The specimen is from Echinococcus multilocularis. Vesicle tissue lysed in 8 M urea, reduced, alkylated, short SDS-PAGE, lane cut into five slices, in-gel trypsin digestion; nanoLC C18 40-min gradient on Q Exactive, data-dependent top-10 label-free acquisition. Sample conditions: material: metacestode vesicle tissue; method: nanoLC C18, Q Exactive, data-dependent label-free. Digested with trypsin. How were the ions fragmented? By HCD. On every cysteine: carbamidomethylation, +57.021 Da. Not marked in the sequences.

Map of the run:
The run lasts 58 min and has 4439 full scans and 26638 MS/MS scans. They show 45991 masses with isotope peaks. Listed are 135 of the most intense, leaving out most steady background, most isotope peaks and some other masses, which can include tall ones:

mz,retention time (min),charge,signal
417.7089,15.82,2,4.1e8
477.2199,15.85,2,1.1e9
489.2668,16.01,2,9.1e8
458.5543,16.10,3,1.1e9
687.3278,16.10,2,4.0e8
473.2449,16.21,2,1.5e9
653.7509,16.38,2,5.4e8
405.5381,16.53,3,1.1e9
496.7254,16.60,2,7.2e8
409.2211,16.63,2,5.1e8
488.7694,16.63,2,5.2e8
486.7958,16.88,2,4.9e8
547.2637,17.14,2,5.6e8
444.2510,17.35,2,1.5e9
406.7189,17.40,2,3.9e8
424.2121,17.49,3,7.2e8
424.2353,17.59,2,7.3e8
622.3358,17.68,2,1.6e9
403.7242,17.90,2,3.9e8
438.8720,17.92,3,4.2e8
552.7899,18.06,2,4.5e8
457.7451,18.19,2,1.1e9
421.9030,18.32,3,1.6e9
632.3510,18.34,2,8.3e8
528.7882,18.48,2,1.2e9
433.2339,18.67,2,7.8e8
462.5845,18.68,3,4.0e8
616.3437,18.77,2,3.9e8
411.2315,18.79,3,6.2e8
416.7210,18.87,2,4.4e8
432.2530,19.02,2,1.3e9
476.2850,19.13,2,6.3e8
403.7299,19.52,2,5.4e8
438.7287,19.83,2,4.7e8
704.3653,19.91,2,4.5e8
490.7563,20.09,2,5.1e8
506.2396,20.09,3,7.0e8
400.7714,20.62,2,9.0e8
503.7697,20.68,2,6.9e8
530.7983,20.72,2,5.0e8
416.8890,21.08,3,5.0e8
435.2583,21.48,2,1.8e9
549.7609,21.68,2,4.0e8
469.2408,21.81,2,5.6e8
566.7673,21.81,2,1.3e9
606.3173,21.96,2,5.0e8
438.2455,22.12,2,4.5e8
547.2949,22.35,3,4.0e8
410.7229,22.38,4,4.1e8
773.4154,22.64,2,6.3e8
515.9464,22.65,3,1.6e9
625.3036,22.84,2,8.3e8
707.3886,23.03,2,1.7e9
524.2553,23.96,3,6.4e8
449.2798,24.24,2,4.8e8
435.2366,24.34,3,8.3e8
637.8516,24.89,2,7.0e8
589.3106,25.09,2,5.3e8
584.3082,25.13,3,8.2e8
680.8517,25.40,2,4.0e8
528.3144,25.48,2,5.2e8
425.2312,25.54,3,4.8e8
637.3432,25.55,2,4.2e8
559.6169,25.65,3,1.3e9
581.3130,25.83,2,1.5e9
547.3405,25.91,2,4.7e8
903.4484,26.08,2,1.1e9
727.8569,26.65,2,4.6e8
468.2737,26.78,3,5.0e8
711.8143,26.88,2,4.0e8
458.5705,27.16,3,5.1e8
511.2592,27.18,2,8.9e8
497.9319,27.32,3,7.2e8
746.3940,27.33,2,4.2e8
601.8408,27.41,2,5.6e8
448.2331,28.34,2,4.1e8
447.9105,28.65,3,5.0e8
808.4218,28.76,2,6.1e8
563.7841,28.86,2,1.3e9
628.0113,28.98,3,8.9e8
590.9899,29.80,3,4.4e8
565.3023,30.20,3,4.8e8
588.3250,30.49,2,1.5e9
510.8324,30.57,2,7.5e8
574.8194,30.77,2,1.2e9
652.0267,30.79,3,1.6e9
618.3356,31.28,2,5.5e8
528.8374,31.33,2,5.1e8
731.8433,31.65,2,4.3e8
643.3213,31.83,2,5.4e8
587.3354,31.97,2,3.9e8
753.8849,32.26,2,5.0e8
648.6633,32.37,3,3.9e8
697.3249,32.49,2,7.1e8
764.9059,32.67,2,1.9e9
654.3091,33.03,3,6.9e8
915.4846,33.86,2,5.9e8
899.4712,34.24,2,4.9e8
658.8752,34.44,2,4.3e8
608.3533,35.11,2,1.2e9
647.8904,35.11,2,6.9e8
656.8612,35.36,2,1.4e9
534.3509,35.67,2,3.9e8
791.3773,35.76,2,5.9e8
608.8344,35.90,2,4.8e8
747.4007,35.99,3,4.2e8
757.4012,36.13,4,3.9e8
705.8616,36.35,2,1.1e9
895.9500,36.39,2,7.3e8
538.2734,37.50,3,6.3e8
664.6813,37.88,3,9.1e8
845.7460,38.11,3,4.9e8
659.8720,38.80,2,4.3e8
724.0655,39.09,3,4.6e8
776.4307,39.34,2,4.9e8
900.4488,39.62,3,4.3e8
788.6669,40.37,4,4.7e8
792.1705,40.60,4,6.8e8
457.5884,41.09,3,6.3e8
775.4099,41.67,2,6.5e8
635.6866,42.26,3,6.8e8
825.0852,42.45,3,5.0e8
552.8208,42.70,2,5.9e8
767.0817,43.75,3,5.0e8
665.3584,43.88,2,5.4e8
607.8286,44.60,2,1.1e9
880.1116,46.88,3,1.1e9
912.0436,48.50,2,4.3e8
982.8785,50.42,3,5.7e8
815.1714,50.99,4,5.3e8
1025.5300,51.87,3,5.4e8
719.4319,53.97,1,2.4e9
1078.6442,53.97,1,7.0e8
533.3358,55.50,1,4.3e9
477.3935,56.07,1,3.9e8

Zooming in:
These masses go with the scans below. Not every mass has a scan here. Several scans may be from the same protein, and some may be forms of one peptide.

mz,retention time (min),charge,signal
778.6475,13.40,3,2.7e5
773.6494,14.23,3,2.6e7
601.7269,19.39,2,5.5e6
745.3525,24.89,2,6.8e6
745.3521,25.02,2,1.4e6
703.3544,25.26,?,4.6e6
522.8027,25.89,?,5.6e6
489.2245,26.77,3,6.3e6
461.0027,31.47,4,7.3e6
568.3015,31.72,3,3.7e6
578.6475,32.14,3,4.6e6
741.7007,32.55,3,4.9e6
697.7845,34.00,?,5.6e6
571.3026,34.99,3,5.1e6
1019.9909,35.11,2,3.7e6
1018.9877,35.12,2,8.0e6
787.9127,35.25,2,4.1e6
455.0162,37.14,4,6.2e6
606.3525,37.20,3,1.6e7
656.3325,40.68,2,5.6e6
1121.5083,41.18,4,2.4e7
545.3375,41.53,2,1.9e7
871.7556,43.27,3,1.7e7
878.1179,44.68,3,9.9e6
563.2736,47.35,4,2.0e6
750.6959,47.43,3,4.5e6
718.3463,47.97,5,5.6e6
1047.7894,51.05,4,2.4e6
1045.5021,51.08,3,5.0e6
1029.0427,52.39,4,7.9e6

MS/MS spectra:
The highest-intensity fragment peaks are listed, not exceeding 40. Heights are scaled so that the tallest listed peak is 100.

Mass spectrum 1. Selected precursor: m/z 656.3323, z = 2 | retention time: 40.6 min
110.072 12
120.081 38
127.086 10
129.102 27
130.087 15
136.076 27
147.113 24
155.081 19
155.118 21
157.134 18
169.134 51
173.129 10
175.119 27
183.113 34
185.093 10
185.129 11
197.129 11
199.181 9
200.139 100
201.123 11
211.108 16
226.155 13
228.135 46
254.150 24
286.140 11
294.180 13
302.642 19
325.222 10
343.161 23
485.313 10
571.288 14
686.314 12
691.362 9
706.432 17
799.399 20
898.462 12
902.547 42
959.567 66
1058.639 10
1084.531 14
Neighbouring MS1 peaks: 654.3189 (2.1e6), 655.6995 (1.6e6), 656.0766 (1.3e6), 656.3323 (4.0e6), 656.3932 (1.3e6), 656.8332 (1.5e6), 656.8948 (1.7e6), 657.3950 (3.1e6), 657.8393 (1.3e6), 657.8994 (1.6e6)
Shortlist:
1. NLDAVLDNYFK (prob. 99%)
From: uridine/cytidine kinase (EmuJ_000751300, A0A068YCE5)
Identified fragments: 120.081 = imm(F), 129.102 = y(1)-H2O, 130.087 = y(1)-NH3, 136.076 = imm(Y), 147.113 = y(1), 200.139 = a(2), 211.108 = b(2)-NH3, 228.135 = b(2), 286.140 = DAV internal, 294.180 = y(2), 343.161 = b(3), 571.288 = y(4), 686.314 = y(5), 799.399 = y(6), 898.462 = y(7), 1084.531 = y(9)

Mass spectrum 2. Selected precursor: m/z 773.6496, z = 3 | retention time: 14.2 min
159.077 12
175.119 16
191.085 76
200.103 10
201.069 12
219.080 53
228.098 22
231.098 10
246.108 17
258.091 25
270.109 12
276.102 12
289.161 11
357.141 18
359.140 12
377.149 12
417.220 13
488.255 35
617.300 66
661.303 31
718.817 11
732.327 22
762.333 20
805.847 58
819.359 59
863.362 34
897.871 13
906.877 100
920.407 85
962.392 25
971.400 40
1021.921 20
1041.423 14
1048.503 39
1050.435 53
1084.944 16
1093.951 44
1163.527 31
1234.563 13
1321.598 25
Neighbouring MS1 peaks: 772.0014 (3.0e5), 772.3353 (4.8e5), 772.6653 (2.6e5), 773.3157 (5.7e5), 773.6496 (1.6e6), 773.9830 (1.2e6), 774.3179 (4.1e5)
Shortlist:
1. MSGTESDSSDSADKTSDEAQNR as its M+1 isotope (prob. 99%)
From: CAAX prenyl protease (EmuJ_001023600, A0A068YDB6)
Identified fragments: 159.077 = GT internal, 175.119 = y(1), 191.085 = a(2), 200.103 = AQ internal, 201.069 = b(2)-H2O, 219.080 = b(2), 228.098 = SGT-H2O internal, 231.098 = TE internal, 246.108 = SGT internal, 258.091 = b(3)-H2O, 276.102 = b(3), 289.161 = y(2), 359.140 = b(4)-H2O, 377.149 = b(4), 417.220 = y(3), 488.255 = y(4), 617.300 = y(5), 661.303 = y(12)++, 718.817 = y(13)++, 732.327 = y(6), 762.333 = y(14)++, 805.847 = y(15)++, 819.359 = y(7), 863.362 = y(16)++, 897.871 = y(17)-H2O++, 906.877 = y(17)++, 920.407 = y(8), 962.392 = y(18)-H2O++, 971.400 = y(18)++, 1021.921 = y(19)++, 1041.423 = y(20)-H2O++, 1048.503 = y(9), 1050.435 = y(20)++, 1084.944 = y(21)-H2O++, 1093.951 = y(21)++, 1163.527 = y(10), 1234.563 = y(11), 1321.598 = y(12)

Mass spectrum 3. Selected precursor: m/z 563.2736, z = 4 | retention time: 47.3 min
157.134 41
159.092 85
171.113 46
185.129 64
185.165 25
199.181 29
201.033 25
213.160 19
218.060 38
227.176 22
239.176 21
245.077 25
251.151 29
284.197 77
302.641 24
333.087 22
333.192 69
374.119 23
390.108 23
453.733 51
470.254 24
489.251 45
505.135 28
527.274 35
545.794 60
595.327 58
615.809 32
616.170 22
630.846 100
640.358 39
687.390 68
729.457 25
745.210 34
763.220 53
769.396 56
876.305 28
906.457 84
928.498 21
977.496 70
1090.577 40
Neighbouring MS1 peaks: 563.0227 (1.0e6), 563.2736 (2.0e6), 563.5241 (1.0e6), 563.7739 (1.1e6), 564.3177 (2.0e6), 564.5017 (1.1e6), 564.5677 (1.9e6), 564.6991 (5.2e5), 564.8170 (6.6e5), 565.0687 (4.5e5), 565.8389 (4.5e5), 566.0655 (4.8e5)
Shortlist:
1. GCGDDEEILAVLAHELGHWK as its M+1 isotope (prob. 99%)
From: CAAX prenyl protease (EmuJ_001023600, A0A068YDB6)
Identified fragments: 157.134 = LA-CO internal, 159.092 = imm(W), 171.113 = AV internal, 185.129 = LA internal, 185.165 = VL-CO internal, 199.181 = IL-CO internal, 213.160 = VL internal, 218.060 = b(2), 227.176 = IL internal, 245.077 = DE internal, 284.197 = LAV internal, 333.087 = CGD internal, 333.192 = y(2), 374.119 = DEE internal, 390.108 = b(4), 453.733 = y(7)++, 470.254 = y(3), 489.251 = y(8)++, 505.135 = b(5), 527.274 = y(4), 545.794 = y(9)++, 595.327 = y(10)++, 616.170 = b(6)-H2O, 630.846 = y(11)++, 640.358 = y(5), 687.390 = y(12)++, 745.210 = b(7)-H2O, 763.220 = b(7), 769.396 = y(6), 876.305 = b(8), 906.457 = y(7), 977.496 = y(8), 1090.577 = y(9)

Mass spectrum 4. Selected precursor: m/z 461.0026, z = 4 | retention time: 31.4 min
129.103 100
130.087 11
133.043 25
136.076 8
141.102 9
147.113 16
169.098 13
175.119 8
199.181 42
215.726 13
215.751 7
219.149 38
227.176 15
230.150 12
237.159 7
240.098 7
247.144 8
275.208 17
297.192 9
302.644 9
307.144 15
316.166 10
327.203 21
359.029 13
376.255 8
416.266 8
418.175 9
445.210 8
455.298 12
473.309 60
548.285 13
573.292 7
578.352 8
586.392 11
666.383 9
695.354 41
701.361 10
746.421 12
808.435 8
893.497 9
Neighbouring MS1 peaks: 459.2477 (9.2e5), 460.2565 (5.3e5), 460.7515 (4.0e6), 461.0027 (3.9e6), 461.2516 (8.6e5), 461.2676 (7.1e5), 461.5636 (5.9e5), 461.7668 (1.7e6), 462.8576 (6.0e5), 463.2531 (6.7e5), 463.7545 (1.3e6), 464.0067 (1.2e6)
Shortlist:
1. FVKPAFEQFCLPTKK as its M+1 isotope (prob. 99%)
From: uridine/cytidine kinase (EmuJ_000751300, A0A068YCE5)
Identified fragments: 129.103 = y(1)-H2O, 130.087 = y(1)-NH3, 133.043 = imm(C(cam)), 147.113 = y(1), 219.149 = a(2), 237.159 = y(4)++, 247.144 = b(2), 275.208 = y(2), 297.192 = KPA internal, 316.166 = PAF internal, 327.203 = PTK internal, 376.255 = y(3), 445.210 = PAFE internal, 455.298 = y(4)-H2O, 473.309 = y(4), 586.392 = y(5), 746.421 = y(6), 893.497 = y(7)

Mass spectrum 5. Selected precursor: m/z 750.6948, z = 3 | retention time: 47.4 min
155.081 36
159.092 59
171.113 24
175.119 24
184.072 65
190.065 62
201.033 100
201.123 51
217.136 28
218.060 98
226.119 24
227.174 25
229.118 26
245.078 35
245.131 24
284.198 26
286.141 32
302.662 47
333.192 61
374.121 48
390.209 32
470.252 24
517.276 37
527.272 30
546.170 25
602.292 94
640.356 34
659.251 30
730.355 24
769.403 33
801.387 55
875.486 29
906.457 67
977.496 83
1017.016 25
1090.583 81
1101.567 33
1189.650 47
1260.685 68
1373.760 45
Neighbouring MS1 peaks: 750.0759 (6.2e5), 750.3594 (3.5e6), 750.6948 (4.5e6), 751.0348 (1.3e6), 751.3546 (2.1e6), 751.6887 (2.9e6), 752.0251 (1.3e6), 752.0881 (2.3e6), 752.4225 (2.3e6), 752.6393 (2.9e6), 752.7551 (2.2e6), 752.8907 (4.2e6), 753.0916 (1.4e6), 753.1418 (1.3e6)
Shortlist:
1. GCGDDEEILAVLAHELGHWK as its M+1 isotope (prob. 99%)
From: CAAX prenyl protease (EmuJ_001023600, A0A068YDB6)
Identified fragments: 159.092 = imm(W), 171.113 = AV internal, 190.065 = a(2), 218.060 = b(2), 227.174 = IL internal, 245.078 = DE internal, 284.198 = LAV internal, 333.192 = y(2), 374.121 = DEE internal, 470.252 = y(3), 527.272 = y(4), 640.356 = y(5), 769.403 = y(6), 906.457 = y(7), 977.496 = y(8), 1090.583 = y(9), 1189.650 = y(10), 1260.685 = y(11), 1373.760 = y(12)

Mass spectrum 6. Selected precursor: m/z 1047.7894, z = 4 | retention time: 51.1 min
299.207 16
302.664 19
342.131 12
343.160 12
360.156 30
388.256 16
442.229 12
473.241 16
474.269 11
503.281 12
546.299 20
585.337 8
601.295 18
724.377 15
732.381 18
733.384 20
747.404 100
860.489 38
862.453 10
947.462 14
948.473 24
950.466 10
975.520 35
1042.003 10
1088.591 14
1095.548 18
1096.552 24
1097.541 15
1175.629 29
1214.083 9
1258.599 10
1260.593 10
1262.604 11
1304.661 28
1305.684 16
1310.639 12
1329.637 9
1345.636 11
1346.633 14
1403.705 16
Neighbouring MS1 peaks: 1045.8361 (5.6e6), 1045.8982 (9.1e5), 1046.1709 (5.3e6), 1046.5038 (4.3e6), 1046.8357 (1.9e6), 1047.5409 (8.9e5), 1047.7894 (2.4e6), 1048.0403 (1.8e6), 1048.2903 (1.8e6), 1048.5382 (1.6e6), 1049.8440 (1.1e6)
Shortlist:
1. IFVGGIDPELTEERIKEYFSQFGQVESLDLPFDLQK as its M+1 isotope (prob. 90%)
From: Heterolocus tagous nuclear ribonucleoprotein (EmuJ_001150100, A0A068YNJ6)
Identified fragments: 342.131 = DPE internal, 343.160 = GGID internal, 360.156 = PFD internal, 388.256 = y(3), 473.241 = DLPF internal, 474.269 = b(5), 503.281 = y(4), 601.295 = PFDLQ internal, 747.404 = y(6), 860.489 = y(7), 975.520 = y(8), 1088.591 = y(9), 1175.629 = y(10), 1304.661 = y(11)

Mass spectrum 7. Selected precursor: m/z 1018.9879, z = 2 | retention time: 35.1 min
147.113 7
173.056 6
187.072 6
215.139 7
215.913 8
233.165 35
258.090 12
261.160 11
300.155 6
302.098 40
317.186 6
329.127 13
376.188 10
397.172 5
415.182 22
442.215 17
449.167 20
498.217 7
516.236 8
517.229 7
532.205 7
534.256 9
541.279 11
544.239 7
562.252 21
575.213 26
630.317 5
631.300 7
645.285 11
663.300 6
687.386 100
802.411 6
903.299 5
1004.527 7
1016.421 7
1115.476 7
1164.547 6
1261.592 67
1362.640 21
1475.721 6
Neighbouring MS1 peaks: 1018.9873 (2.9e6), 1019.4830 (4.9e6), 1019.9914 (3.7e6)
Shortlist:
1. FIDGEITPCTTDPCALVK (prob. 99%)
From: Niemann Pick C2 protein (EmuJ_000682900, A0A068Y3I0)
Identified fragments: 147.113 = y(1), 173.056 = DG internal, 187.072 = GE internal, 215.139 = IT internal, 233.165 = a(2), 258.090 = PC internal, 261.160 = b(2), 300.155 = GEI internal, 302.098 = DGE internal, 329.127 = PCA internal, 376.188 = b(3), 415.182 = IDGE internal, 442.215 = PCAL internal, 534.256 = a(5), 541.279 = PCALV internal, 544.239 = b(5)-H2O, 562.252 = b(5), 575.213 = PCTTD internal, 631.300 = y(11)++, 687.386 = y(6), 802.411 = y(7), 1164.547 = y(10), 1261.592 = y(11), 1362.640 = y(12), 1475.721 = y(13)

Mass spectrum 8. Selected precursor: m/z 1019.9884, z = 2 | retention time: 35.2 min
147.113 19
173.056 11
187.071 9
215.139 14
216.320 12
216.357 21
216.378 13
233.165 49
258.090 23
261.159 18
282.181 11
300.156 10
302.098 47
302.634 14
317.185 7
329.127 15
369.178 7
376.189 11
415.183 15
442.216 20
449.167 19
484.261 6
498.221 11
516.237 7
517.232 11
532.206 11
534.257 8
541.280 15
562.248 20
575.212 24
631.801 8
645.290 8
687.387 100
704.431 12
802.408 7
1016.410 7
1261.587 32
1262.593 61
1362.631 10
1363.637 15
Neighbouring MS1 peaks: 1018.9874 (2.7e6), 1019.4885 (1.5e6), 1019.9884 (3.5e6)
Shortlist:
1. FIDGEITPCTTDPCALVK as its M+2 isotope (prob. 90%)
From: Niemann Pick C2 protein (EmuJ_000682900, A0A068Y3I0)
Identified fragments: 147.113 = y(1), 233.165 = a(2), 261.159 = b(2), 300.156 = GEI internal, 302.098 = DGE internal, 329.127 = PCA internal, 376.189 = b(3), 415.183 = IDGE internal, 534.257 = a(5), 541.280 = PCALV internal, 562.248 = b(5), 575.212 = PCTTD internal, 687.387 = y(6), 802.408 = y(7), 1261.587 = y(11), 1262.593 = y(11) 13C, 1362.631 = y(12), 1363.637 = y(12) 13C

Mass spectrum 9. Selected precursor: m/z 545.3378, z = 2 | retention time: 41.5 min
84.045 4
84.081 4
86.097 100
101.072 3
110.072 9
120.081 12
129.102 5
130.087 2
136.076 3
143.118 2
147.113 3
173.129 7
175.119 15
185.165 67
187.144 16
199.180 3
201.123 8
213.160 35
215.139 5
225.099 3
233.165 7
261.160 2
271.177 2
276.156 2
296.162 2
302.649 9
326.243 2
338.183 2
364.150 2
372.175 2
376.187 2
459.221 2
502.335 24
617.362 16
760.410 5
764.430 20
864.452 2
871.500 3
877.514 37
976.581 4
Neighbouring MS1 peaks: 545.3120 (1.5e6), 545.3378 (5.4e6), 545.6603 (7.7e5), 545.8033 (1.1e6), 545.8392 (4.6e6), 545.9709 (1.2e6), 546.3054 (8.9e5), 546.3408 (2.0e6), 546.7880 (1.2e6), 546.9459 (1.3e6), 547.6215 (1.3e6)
Shortlist:
1. IVLFDTLIR (prob. 99%)
From: CAAX prenyl protease (EmuJ_001023600, A0A068YDB6)
Identified fragments: 86.097 = imm(L/I), 120.081 = imm(F), 175.119 = y(1), 185.165 = a(2), 187.144 = TL-CO internal, 213.160 = b(2), 215.139 = TL internal, 233.165 = LF-CO internal, 261.160 = LF internal, 271.177 = y(2)-NH3, 326.243 = b(3), 364.150 = FDT internal, 376.187 = LFD internal, 502.335 = y(4), 617.362 = y(5), 764.430 = y(6), 877.514 = y(7), 976.581 = y(8)

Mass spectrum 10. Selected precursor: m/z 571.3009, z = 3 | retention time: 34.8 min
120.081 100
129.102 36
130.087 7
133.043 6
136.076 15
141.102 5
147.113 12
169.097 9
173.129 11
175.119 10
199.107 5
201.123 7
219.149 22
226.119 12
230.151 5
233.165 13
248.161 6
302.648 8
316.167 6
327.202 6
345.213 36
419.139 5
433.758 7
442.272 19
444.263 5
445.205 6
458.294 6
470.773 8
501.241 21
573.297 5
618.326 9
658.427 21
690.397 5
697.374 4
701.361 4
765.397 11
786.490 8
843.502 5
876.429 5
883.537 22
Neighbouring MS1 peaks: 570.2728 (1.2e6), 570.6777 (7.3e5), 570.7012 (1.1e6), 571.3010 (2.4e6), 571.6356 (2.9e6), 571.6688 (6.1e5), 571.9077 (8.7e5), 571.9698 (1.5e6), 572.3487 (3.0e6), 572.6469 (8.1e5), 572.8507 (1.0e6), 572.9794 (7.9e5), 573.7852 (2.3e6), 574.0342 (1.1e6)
Shortlist:
1. FVKPAFEQFCLPTK (prob. 99%)
From: uridine/cytidine kinase (EmuJ_000751300, A0A068YCE5)
Identified fragments: 120.081 = imm(F), 129.102 = y(1)-H2O, 130.087 = y(1)-NH3, 133.043 = imm(C(cam)), 141.102 = PA-CO internal, 147.113 = y(1), 169.097 = PA internal, 199.107 = PT internal, 219.149 = a(2), 230.151 = y(2)-H2O, 248.161 = y(2), 316.167 = PAF internal, 327.202 = y(3)-H2O, 345.213 = y(3), 444.263 = KPAF internal, 445.205 = PAFE internal, 458.294 = y(4), 618.326 = y(5), 690.397 = b(6), 765.397 = y(6), 876.429 = y(7)-NH3

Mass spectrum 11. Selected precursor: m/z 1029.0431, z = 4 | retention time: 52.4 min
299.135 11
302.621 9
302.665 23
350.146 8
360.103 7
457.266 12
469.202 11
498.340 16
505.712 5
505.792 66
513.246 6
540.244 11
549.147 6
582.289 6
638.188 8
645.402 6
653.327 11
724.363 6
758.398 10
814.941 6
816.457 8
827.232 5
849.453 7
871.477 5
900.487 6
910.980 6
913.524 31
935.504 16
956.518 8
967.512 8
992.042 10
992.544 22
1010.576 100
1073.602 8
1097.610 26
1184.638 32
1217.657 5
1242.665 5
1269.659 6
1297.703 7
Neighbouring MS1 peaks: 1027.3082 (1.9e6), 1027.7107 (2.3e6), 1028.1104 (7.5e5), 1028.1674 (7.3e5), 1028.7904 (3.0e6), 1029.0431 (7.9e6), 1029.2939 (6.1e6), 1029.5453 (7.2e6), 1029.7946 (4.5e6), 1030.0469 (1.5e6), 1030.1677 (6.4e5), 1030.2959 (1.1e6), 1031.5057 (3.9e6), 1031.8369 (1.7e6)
Shortlist:
1. APENQIAADLIIEHLLQLISSSPNSCLSSPPGNFPILR as its M+1 isotope (prob. 85%)
From: uridine/cytidine kinase (EmuJ_000751300, A0A068YCE5)
Identified fragments: 299.135 = SPN internal, 457.266 = y(8)++, 469.202 = PENQ internal, 498.340 = y(4), 505.792 = y(9)++, 513.246 = PPGNF internal, 540.244 = b(5), 582.289 = PENQI internal, 645.402 = y(5), 653.327 = b(6), 724.363 = b(7), 758.398 = b(14)++, 814.941 = b(15)++, 816.457 = y(7), 871.477 = b(16)++, 913.524 = y(8), 935.504 = b(17)++, 992.042 = b(18)++, 992.544 = b(18)++ 13C, 1010.576 = y(9), 1097.610 = y(10), 1184.638 = y(11), 1242.665 = y(23)++, 1297.703 = y(12)

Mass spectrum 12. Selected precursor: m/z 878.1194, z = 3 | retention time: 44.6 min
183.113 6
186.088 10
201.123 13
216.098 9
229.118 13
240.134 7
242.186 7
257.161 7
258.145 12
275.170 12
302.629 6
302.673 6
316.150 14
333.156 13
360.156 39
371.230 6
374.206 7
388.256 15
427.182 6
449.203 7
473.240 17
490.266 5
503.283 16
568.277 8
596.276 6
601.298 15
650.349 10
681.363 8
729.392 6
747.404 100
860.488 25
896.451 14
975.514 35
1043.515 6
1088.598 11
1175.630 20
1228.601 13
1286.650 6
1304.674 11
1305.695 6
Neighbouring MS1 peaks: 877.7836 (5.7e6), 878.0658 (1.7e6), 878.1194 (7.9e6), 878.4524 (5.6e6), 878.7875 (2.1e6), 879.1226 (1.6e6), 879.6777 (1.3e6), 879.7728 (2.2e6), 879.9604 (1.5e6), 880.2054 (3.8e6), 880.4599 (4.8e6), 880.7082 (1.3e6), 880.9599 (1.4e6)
Shortlist:
1. IKEYFSQFGQVESLDLPFDLQK as its M+1 isotope (prob. 99%)
From: Heterolocus tagous nuclear ribonucleoprotein (EmuJ_001150100, A0A068YNJ6)
Identified fragments: 183.113 = SL-H2O internal, 186.088 = GQ internal, 201.123 = SL internal, 216.098 = SQ internal, 229.118 = VE internal, 242.186 = b(2), 257.161 = y(2)-H2O, 258.145 = y(2)-NH3, 275.170 = y(2), 316.150 = VES internal, 333.156 = QFG internal, 360.156 = PFD internal, 371.230 = b(3), 374.206 = y(6)++, 388.256 = y(3), 473.240 = DLPF internal, 503.283 = y(4), 568.277 = KEYF internal, 601.298 = PFDLQ internal, 650.349 = y(5), 681.363 = b(5), 729.392 = y(6)-H2O, 747.404 = y(6), 860.488 = y(7), 896.451 = b(7), 975.514 = y(8), 1043.515 = b(8), 1088.598 = y(9), 1175.630 = y(10), 1228.601 = b(10), 1304.674 = y(11)

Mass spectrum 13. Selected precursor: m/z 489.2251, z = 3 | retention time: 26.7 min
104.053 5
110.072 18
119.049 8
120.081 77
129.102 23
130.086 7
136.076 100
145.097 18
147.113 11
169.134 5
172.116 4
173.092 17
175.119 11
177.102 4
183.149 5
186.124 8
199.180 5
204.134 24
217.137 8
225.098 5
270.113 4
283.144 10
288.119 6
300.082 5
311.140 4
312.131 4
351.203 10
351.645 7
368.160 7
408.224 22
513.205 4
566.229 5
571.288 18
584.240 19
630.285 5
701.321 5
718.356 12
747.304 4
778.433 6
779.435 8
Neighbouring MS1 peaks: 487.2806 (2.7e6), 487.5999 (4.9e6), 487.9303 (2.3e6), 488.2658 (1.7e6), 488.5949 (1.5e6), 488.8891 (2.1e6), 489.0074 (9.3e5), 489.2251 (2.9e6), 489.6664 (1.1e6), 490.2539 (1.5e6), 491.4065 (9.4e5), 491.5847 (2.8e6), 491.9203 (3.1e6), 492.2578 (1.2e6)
Shortlist:
1. SSHSNAYFYGFGK as its M+1 isotope (prob. 99%)
From: CAAX prenyl protease (EmuJ_001023600, A0A068YDB6)
Identified fragments: 110.072 = imm(H), 120.081 = imm(F), 129.102 = y(1)-H2O, 130.086 = y(1)-NH3, 136.076 = imm(Y), 147.113 = y(1), 186.124 = y(2)-H2O, 204.134 = y(2), 225.098 = SH internal, 283.144 = YF-CO internal, 311.140 = YF internal, 312.131 = b(3), 351.203 = y(3), 368.160 = FYG internal, 408.224 = y(4), 513.205 = b(5), 566.229 = b(6)-H2O, 571.288 = y(5), 584.240 = b(6), 718.356 = y(6), 747.304 = b(7)

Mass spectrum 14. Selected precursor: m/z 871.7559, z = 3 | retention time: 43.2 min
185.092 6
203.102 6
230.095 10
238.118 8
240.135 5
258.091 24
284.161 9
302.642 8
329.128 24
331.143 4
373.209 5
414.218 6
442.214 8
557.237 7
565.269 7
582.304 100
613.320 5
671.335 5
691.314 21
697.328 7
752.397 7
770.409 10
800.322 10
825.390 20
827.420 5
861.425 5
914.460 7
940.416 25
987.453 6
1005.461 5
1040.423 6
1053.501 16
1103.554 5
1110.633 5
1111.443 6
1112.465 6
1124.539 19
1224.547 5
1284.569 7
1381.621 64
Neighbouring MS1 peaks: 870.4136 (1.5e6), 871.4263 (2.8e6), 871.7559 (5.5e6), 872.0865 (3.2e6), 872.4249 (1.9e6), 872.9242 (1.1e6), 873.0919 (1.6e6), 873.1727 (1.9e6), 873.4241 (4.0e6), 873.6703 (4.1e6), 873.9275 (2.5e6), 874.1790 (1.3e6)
Shortlist: unknown

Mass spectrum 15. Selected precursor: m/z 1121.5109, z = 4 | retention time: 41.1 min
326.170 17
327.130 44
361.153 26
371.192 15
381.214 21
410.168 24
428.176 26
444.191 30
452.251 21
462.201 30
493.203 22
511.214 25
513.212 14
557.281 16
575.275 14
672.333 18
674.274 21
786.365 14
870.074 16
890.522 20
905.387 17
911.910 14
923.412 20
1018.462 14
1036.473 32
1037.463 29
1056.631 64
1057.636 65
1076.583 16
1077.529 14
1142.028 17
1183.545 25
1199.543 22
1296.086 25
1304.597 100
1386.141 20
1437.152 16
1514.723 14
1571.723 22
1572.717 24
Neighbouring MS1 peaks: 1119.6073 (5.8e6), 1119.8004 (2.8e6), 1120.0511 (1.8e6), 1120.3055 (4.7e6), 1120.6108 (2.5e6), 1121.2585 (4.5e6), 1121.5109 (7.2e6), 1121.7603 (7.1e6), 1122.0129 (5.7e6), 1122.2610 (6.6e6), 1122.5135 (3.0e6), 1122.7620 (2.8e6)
Shortlist: no peptide assigned

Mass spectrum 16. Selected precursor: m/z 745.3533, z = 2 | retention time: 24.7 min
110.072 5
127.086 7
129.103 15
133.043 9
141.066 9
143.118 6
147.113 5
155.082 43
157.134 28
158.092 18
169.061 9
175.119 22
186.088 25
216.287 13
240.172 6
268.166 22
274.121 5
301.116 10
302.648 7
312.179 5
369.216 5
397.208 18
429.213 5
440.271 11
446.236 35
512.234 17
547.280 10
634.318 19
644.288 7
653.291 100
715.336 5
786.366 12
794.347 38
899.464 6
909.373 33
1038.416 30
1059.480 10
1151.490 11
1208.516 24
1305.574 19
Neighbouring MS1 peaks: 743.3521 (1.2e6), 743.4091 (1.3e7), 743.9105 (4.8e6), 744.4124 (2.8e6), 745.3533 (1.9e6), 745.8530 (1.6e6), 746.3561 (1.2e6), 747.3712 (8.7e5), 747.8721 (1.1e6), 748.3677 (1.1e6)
Shortlist:
1. AIPGLEDCSTPSSR (prob. 99%)
From: Niemann Pick C2 protein (EmuJ_000682900, A0A068Y3I0)
Identified fragments: 127.086 = PG-CO internal, 133.043 = imm(C(cam)), 155.082 = PG internal, 157.134 = a(2), 158.092 = y(1)-NH3, 175.119 = y(1), 268.166 = IPG internal, 397.208 = PGLE internal, 429.213 = y(4)-NH3, 446.236 = y(4), 512.234 = PGLED internal, 547.280 = y(5), 634.318 = y(6), 644.288 = y(12)-H2O++, 653.291 = y(12)++, 794.347 = y(7), 909.373 = y(8), 1038.416 = y(9), 1151.490 = y(10), 1208.516 = y(11), 1305.574 = y(12)

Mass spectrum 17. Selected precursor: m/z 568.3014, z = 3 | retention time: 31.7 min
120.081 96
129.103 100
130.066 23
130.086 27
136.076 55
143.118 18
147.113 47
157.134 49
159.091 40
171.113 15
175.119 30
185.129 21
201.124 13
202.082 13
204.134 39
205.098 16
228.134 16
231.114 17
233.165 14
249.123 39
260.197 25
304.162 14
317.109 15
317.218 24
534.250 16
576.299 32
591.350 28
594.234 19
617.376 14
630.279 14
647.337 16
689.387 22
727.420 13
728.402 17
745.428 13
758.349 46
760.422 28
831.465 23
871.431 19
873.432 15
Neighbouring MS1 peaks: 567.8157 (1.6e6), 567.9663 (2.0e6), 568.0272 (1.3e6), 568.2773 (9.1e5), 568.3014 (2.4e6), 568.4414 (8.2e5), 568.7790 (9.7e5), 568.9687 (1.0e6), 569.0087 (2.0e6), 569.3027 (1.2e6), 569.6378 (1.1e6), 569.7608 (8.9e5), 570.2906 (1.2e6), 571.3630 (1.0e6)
Shortlist:
1. KWADEAGLAAINSDIK as its M+1 isotope (prob. 90%)
Identified fragments: 129.103 = y(1)-H2O, 130.086 = y(1)-NH3, 147.113 = y(1), 159.091 = imm(W), 260.197 = y(2), 317.109 = NSD internal, 576.299 = y(5), 689.387 = y(6), 758.349 = b(7), 760.422 = y(7), 831.465 = y(8), 871.431 = b(8)

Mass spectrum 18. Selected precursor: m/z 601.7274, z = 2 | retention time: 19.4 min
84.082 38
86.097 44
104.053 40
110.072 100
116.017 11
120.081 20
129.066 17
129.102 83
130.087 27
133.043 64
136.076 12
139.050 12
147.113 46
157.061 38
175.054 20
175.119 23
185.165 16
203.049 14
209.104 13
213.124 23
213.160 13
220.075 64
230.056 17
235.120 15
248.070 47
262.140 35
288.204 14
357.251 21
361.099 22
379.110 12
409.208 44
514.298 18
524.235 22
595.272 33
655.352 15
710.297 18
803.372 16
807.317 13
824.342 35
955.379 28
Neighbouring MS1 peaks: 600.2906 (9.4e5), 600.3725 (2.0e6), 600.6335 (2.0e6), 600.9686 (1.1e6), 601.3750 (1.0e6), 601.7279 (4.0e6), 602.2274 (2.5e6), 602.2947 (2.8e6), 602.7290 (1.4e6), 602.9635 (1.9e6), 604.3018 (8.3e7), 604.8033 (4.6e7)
Shortlist:
1. CSMNDADFDK (prob. 99%)
From: CAAX prenyl protease (EmuJ_001023600, A0A068YDB6)
Identified fragments: 84.082 = imm(K-NH3), 104.053 = imm(M), 120.081 = imm(F), 129.102 = y(1)-H2O, 130.087 = y(1)-NH3, 133.043 = a(1), 147.113 = y(1), 220.075 = a(2), 230.056 = b(2)-H2O, 248.070 = b(2), 262.140 = y(2), 361.099 = b(3)-H2O, 379.110 = b(3), 409.208 = y(3), 524.235 = y(4), 595.272 = y(5), 710.297 = y(6), 807.317 = y(7)-NH3, 824.342 = y(7), 955.379 = y(8)

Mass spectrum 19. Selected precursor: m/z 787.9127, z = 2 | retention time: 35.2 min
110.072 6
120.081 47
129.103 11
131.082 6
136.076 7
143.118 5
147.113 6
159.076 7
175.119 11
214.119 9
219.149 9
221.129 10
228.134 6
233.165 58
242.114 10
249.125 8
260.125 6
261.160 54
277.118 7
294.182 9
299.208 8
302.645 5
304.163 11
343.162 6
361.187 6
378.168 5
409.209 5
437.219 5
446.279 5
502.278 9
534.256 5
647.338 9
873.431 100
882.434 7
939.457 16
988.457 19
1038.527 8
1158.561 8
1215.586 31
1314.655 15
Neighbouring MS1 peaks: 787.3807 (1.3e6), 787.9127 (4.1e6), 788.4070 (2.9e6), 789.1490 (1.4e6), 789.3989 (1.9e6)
Shortlist:
1. IFVGGIDPELTEER (prob. 90%)
From: Heterolocus tagous nuclear ribonucleoprotein (EmuJ_001150100, A0A068YNJ6)
Identified fragments: 120.081 = imm(F), 175.119 = y(1), 214.119 = VGG internal, 228.134 = GGI internal, 233.165 = a(2), 261.160 = b(2), 304.163 = y(2), 343.162 = GGID internal, 361.187 = FVGG internal, 437.219 = y(7)++, 534.256 = y(4), 647.338 = y(5), 873.431 = y(7), 988.457 = y(8), 1158.561 = y(10), 1215.586 = y(11), 1314.655 = y(12)
Probably mixed in: SATFEVGPNYVDFK [z=2] - 147.113 = y(1), 159.076 = b(2), 260.125 = b(3), 294.182 = y(2), 409.209 = y(3), 882.434 = y(7), 939.457 = y(8), 1038.527 = y(9)

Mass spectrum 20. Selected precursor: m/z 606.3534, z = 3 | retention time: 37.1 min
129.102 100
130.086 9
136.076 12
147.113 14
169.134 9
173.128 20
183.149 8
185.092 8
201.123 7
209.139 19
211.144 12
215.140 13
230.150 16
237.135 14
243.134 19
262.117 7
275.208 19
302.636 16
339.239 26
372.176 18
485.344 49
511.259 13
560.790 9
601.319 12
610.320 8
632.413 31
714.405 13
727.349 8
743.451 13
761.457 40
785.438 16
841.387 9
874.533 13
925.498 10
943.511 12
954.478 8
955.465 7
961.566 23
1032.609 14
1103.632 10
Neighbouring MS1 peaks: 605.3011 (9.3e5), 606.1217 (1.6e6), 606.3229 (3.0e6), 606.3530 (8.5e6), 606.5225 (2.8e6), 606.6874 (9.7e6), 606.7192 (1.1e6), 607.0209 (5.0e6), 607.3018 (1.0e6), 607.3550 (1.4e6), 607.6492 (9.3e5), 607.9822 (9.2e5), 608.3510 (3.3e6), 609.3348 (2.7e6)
Shortlist:
1. TKIEELAASIEFPLKK (prob. 99%)
From: CAAX prenyl protease (EmuJ_001023600, A0A068YDB6)
Identified fragments: 129.102 = y(1)-H2O, 130.086 = y(1)-NH3, 147.113 = y(1), 173.128 = SI-CO internal, 183.149 = PL-CO internal, 201.123 = SI internal, 211.144 = PL internal, 215.140 = IE-CO internal, 230.150 = b(2), 243.134 = IE internal, 275.208 = y(2), 339.239 = PLK internal, 372.176 = IEE internal, 485.344 = y(4), 601.319 = b(5), 632.413 = y(5), 714.405 = b(6), 743.451 = y(6)-H2O, 761.457 = y(6), 785.438 = b(7), 874.533 = y(7), 925.498 = b(9)-H2O, 943.511 = b(9), 961.566 = y(8), 1032.609 = y(9)

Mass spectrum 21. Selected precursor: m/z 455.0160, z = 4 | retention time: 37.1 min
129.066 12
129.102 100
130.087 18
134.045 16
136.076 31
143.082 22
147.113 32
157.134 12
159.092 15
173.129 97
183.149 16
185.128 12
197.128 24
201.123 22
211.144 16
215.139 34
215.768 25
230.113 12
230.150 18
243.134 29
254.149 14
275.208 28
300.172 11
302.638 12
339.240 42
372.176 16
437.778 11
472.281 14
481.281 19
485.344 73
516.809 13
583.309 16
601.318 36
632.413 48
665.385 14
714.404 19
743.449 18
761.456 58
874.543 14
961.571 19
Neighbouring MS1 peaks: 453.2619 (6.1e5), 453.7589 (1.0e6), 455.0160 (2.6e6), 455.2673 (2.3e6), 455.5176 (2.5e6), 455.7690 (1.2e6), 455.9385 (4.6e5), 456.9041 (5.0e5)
The same neutral mass as scan 20, in a different charge state and at about the same time. The peaks in common include that scan's b(6), y(1), y(2), y(4), y(5), y(6), y(7) and y(8).
Shortlist:
1. TKIEELAASIEFPLKK (prob. 99%)
From: CAAX prenyl protease (EmuJ_001023600, A0A068YDB6)
Identified fragments: 129.102 = y(1)-H2O, 130.087 = y(1)-NH3, 143.082 = AA internal, 147.113 = y(1), 157.134 = LA-CO internal, 173.129 = SI-CO internal, 183.149 = PL-CO internal, 185.128 = LA internal, 201.123 = SI internal, 211.144 = PL internal, 215.139 = IE-CO internal, 230.113 = AAS internal, 230.150 = b(2), 243.134 = IE internal, 275.208 = y(2), 339.240 = PLK internal, 372.176 = IEE internal, 437.778 = y(7)++, 472.281 = b(4), 485.344 = y(4), 516.809 = y(9)++, 583.309 = b(5)-H2O, 601.318 = b(5), 632.413 = y(5), 714.404 = b(6), 743.449 = y(6)-H2O, 761.456 = y(6), 874.543 = y(7), 961.571 = y(8)

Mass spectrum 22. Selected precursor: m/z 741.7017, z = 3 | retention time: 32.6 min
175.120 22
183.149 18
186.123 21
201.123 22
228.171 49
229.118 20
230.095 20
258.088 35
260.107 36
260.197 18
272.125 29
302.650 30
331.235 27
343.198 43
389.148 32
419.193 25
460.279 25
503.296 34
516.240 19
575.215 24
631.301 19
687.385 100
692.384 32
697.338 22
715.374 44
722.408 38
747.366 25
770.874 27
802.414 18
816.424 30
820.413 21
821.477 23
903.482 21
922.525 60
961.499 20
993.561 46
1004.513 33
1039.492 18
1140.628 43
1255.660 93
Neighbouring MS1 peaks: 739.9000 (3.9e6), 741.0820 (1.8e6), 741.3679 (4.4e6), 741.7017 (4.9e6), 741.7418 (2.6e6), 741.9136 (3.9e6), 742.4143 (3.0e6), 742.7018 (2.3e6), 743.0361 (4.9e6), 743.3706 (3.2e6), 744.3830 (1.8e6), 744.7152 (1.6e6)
Shortlist:
1. GKFIDGEITPCTTDPCALVK as its M+1 isotope (prob. 90%)
From: Niemann Pick C2 protein (EmuJ_000682900, A0A068Y3I0)
Identified fragments: 186.123 = b(2), 228.171 = y(2)-H2O, 631.301 = y(11)++, 687.385 = y(6), 747.366 = b(7), 802.414 = y(7), 961.499 = b(9), 1004.513 = y(9)

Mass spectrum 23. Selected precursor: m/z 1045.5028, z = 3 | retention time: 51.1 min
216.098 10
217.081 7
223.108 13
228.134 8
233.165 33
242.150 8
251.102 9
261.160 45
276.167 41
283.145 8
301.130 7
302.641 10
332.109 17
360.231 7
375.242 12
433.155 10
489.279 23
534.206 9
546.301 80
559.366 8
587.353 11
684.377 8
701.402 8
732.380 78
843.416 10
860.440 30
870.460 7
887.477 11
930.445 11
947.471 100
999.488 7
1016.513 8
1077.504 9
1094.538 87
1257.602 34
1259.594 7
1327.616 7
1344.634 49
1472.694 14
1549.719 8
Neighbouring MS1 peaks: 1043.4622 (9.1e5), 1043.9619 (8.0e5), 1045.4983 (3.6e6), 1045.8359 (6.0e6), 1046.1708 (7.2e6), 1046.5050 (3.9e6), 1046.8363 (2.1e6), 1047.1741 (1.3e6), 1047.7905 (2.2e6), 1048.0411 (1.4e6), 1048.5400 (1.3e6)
Shortlist:
1. LFVGGLNWETTSEDLQSYFSQWGNVTR (prob. 99%)
From: Heterolocus tagous nuclear ribonucleoprotein (EmuJ_001150100, A0A068YNJ6)
Identified fragments: 216.098 = QS internal, 217.081 = SE internal, 223.108 = SY-CO internal, 228.134 = LN internal, 233.165 = a(2), 242.150 = LQ internal, 251.102 = SY internal, 261.160 = b(2), 276.167 = y(2), 301.130 = NW internal, 332.109 = SED internal, 360.231 = b(3), 433.155 = TSED internal, 489.279 = y(4), 546.301 = y(5), 587.353 = b(6), 684.377 = b(7)-NH3, 701.402 = b(7), 732.380 = y(6), 843.416 = y(7)-NH3, 860.440 = y(7), 870.460 = b(8)-NH3, 887.477 = b(8), 930.445 = y(8)-NH3, 947.471 = y(8), 999.488 = b(9)-NH3, 1016.513 = b(9), 1077.504 = y(9)-NH3, 1094.538 = y(9), 1257.602 = y(10), 1327.616 = y(11)-NH3, 1344.634 = y(11), 1472.694 = y(12), 1549.719 = b(14)

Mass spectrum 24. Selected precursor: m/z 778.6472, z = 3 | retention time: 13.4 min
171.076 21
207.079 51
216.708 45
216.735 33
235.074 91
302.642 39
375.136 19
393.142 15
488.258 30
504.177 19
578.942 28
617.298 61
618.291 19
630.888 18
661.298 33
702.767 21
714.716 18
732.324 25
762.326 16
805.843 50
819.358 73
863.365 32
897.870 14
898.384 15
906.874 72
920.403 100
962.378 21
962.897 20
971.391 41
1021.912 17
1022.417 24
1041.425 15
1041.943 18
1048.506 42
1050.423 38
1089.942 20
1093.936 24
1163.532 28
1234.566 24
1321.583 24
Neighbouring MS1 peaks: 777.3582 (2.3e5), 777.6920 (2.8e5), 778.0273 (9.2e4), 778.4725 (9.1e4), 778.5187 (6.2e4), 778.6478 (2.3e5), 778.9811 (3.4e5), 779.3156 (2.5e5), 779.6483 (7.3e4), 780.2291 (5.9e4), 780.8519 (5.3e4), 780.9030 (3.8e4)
Shortlist:
1. M(+15.99)SGTESDSSDSADKTSDEAQNR (prob. 99%)
From: CAAX prenyl protease (EmuJ_001023600, A0A068YDB6)
Identified fragments: 171.076 = b(2)-CH4SO, 207.079 = a(2), 235.074 = b(2), 375.136 = b(4)-H2O, 393.142 = b(4), 488.258 = y(4), 504.177 = b(5)-H2O, 617.298 = y(5), 661.298 = y(12)++, 732.324 = y(6), 762.326 = y(14)++, 805.843 = y(15)++, 819.358 = y(7), 863.365 = y(16)++, 897.870 = y(17)-H2O++, 906.874 = y(17)++, 920.403 = y(8), 962.378 = y(18)-H2O++, 962.897 = y(18)-NH3++, 971.391 = y(18)++, 1021.912 = y(19)++, 1022.417 = y(19)++ 13C, 1041.425 = y(20)-H2O++, 1048.506 = y(9), 1050.423 = y(20)++, 1093.936 = y(21)++, 1163.532 = y(10), 1234.566 = y(11), 1321.583 = y(12)

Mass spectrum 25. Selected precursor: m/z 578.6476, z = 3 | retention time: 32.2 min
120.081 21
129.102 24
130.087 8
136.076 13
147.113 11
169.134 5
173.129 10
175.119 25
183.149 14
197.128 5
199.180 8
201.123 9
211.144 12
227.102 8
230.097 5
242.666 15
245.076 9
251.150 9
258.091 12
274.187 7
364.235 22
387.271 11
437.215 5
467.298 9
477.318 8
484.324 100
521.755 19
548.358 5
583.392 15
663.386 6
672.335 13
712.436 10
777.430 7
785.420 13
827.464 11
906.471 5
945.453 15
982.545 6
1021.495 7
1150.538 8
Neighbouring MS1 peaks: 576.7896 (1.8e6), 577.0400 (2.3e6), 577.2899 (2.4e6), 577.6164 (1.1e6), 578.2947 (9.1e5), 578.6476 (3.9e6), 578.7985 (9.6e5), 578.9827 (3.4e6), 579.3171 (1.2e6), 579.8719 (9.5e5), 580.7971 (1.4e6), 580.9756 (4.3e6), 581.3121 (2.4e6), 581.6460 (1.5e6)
Shortlist:
1. LIHLADNEDEVPLVR as its M+1 isotope (prob. 90%)
From: Serine:threonine protein phosphatase 2A 65 kDa (EmuJ_001104400, A0A068YJ33)
Identified fragments: 169.134 = VP-CO internal, 175.119 = y(1), 183.149 = PL-CO internal, 197.128 = VP internal, 199.180 = a(2), 211.144 = PL internal, 242.666 = y(4)++, 245.076 = ED internal, 251.150 = IH internal, 274.187 = y(2), 364.235 = b(3), 387.271 = y(3), 437.215 = HLAD internal, 467.298 = y(4)-NH3, 477.318 = b(4), 484.324 = y(4), 548.358 = b(5), 583.392 = y(5), 663.386 = b(6), 712.436 = y(6), 777.430 = b(7), 827.464 = y(7), 906.471 = b(8), 1021.495 = b(9), 1150.538 = b(10)

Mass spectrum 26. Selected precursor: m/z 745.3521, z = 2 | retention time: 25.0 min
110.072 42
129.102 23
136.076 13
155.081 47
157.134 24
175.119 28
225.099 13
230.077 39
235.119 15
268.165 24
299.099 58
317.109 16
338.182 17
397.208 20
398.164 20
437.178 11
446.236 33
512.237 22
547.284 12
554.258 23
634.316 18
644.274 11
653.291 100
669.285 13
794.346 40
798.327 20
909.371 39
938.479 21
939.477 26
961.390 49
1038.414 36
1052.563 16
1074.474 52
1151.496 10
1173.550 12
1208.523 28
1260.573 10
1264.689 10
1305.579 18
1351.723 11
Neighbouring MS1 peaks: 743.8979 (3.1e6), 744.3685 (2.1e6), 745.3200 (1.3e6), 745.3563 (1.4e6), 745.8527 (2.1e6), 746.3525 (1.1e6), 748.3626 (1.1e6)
The same precursor as scan 16 and at about the same time. Recurring here: scan 16's y(6), y(7), y(8), y(9), y(10), y(11), y(12) and y(12)++.
Shortlist:
1. AIPGLEDCSTPSSR (prob. 99%)
From: Niemann Pick C2 protein (EmuJ_000682900, A0A068Y3I0)
Identified fragments: 157.134 = a(2), 175.119 = y(1), 268.165 = IPG internal, 397.208 = PGLE internal, 446.236 = y(4), 512.237 = PGLED internal, 547.284 = y(5), 634.316 = y(6), 653.291 = y(12)++, 794.346 = y(7), 909.371 = y(8), 1038.414 = y(9), 1151.496 = y(10), 1208.523 = y(11), 1305.579 = y(12)

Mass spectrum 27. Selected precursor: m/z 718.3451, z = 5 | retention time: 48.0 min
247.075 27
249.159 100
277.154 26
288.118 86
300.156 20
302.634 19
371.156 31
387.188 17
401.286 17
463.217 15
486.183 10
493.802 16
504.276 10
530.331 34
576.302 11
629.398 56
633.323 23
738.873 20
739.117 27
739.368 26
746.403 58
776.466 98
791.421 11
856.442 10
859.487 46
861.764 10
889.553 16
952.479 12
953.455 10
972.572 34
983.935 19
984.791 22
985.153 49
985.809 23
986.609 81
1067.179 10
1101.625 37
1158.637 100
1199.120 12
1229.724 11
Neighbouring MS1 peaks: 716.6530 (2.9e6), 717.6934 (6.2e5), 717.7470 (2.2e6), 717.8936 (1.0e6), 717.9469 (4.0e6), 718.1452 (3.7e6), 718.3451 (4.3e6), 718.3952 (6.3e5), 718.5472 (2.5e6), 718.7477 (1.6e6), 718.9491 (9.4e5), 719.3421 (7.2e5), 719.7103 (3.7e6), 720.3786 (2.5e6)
Shortlist: no confident match
A peptide near this m/z would explain some peaks: YIGELILEDLTR [z=2] - 277.154 = b(2), 463.217 = b(4), 504.276 = y(4), 576.302 = b(5), 633.323 = y(5), 746.403 = y(6), 859.487 = y(7), 972.572 = y(8), 1158.637 = y(10)

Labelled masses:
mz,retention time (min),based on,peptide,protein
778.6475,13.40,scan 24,M(+15.99)SGTESDSSDSADKTSDEAQNR,CAAX prenyl protease (A0A068YDB6)
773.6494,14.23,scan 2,MSGTESDSSDSADKTSDEAQNR as its M+1 isotope,CAAX prenyl protease (A0A068YDB6)
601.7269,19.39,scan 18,CSMNDADFDK,CAAX prenyl protease (A0A068YDB6)
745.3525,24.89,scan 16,AIPGLEDCSTPSSR,Niemann Pick C2 protein (A0A068Y3I0)
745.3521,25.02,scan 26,AIPGLEDCSTPSSR,Niemann Pick C2 protein (A0A068Y3I0)
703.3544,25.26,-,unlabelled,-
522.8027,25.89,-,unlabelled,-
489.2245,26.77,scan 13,SSHSNAYFYGFGK as its M+1 isotope,CAAX prenyl protease (A0A068YDB6)
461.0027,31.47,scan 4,FVKPAFEQFCLPTKK as its M+1 isotope,uridine/cytidine kinase (A0A068YCE5)
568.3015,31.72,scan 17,KWADEAGLAAINSDIK as its M+1 isotope,-
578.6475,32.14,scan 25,LIHLADNEDEVPLVR as its M+1 isotope,Serine:threonine protein phosphatase 2A 65 kDa (A0A068YJ33)
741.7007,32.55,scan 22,GKFIDGEITPCTTDPCALVK as its M+1 isotope,Niemann Pick C2 protein (A0A068Y3I0)
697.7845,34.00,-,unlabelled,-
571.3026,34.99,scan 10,FVKPAFEQFCLPTK,uridine/cytidine kinase (A0A068YCE5)
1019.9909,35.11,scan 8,FIDGEITPCTTDPCALVK as its M+2 isotope,Niemann Pick C2 protein (A0A068Y3I0)
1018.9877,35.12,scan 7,FIDGEITPCTTDPCALVK,Niemann Pick C2 protein (A0A068Y3I0)
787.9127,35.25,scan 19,IFVGGIDPELTEER,Heterolocus tagous nuclear ribonucleoprotein (A0A068YNJ6)
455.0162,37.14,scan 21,TKIEELAASIEFPLKK,CAAX prenyl protease (A0A068YDB6)
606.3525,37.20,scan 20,TKIEELAASIEFPLKK,CAAX prenyl protease (A0A068YDB6)
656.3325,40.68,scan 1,NLDAVLDNYFK,uridine/cytidine kinase (A0A068YCE5)
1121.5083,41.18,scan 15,unlabelled,-
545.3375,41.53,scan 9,IVLFDTLIR,CAAX prenyl protease (A0A068YDB6)
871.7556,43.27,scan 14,unlabelled,-
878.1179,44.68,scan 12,IKEYFSQFGQVESLDLPFDLQK as its M+1 isotope,Heterolocus tagous nuclear ribonucleoprotein (A0A068YNJ6)
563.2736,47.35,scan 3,GCGDDEEILAVLAHELGHWK as its M+1 isotope,CAAX prenyl protease (A0A068YDB6)
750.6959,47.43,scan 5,GCGDDEEILAVLAHELGHWK as its M+1 isotope,CAAX prenyl protease (A0A068YDB6)
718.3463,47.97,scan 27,unlabelled,-
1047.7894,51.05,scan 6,IFVGGIDPELTEERIKEYFSQFGQVESLDLPFDLQK as its M+1 isotope,Heterolocus tagous nuclear ribonucleoprotein (A0A068YNJ6)
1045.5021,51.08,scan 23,LFVGGLNWETTSEDLQSYFSQWGNVTR,Heterolocus tagous nuclear ribonucleoprotein (A0A068YNJ6)
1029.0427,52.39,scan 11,APENQIAADLIIEHLLQLISSSPNSCLSSPPGNFPILR as its M+1 isotope,uridine/cytidine kinase (A0A068YCE5)

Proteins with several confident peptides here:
- Scans 1, 4, 10 and 11: 4 peptides of uridine/cytidine kinase (EmuJ_000751300, A0A068YCE5). These scans cover residues 164-189 and 198-235 of its 252 residues.
- Scans 2, 3, 5, 9, 13, 18, 20, 21 and 24: 6 peptides of CAAX prenyl protease (EmuJ_001023600, A0A068YDB6). These scans cover residues 54-63, 241-256, 266-278, 282-290 and 294-335 of its 401 residues.
- Scans 6, 12, 19 and 23: 4 peptides of Heterolocus tagous nuclear ribonucleoprotein (EmuJ_001150100, A0A068YNJ6). These scans cover residues 58-84 and 141-176 of its 386 residues.
- Scans 7, 8, 16, 22 and 26: 3 peptides of Niemann Pick C2 protein (EmuJ_000682900, A0A068Y3I0). These scans cover residues 21-54 of its 189 residues.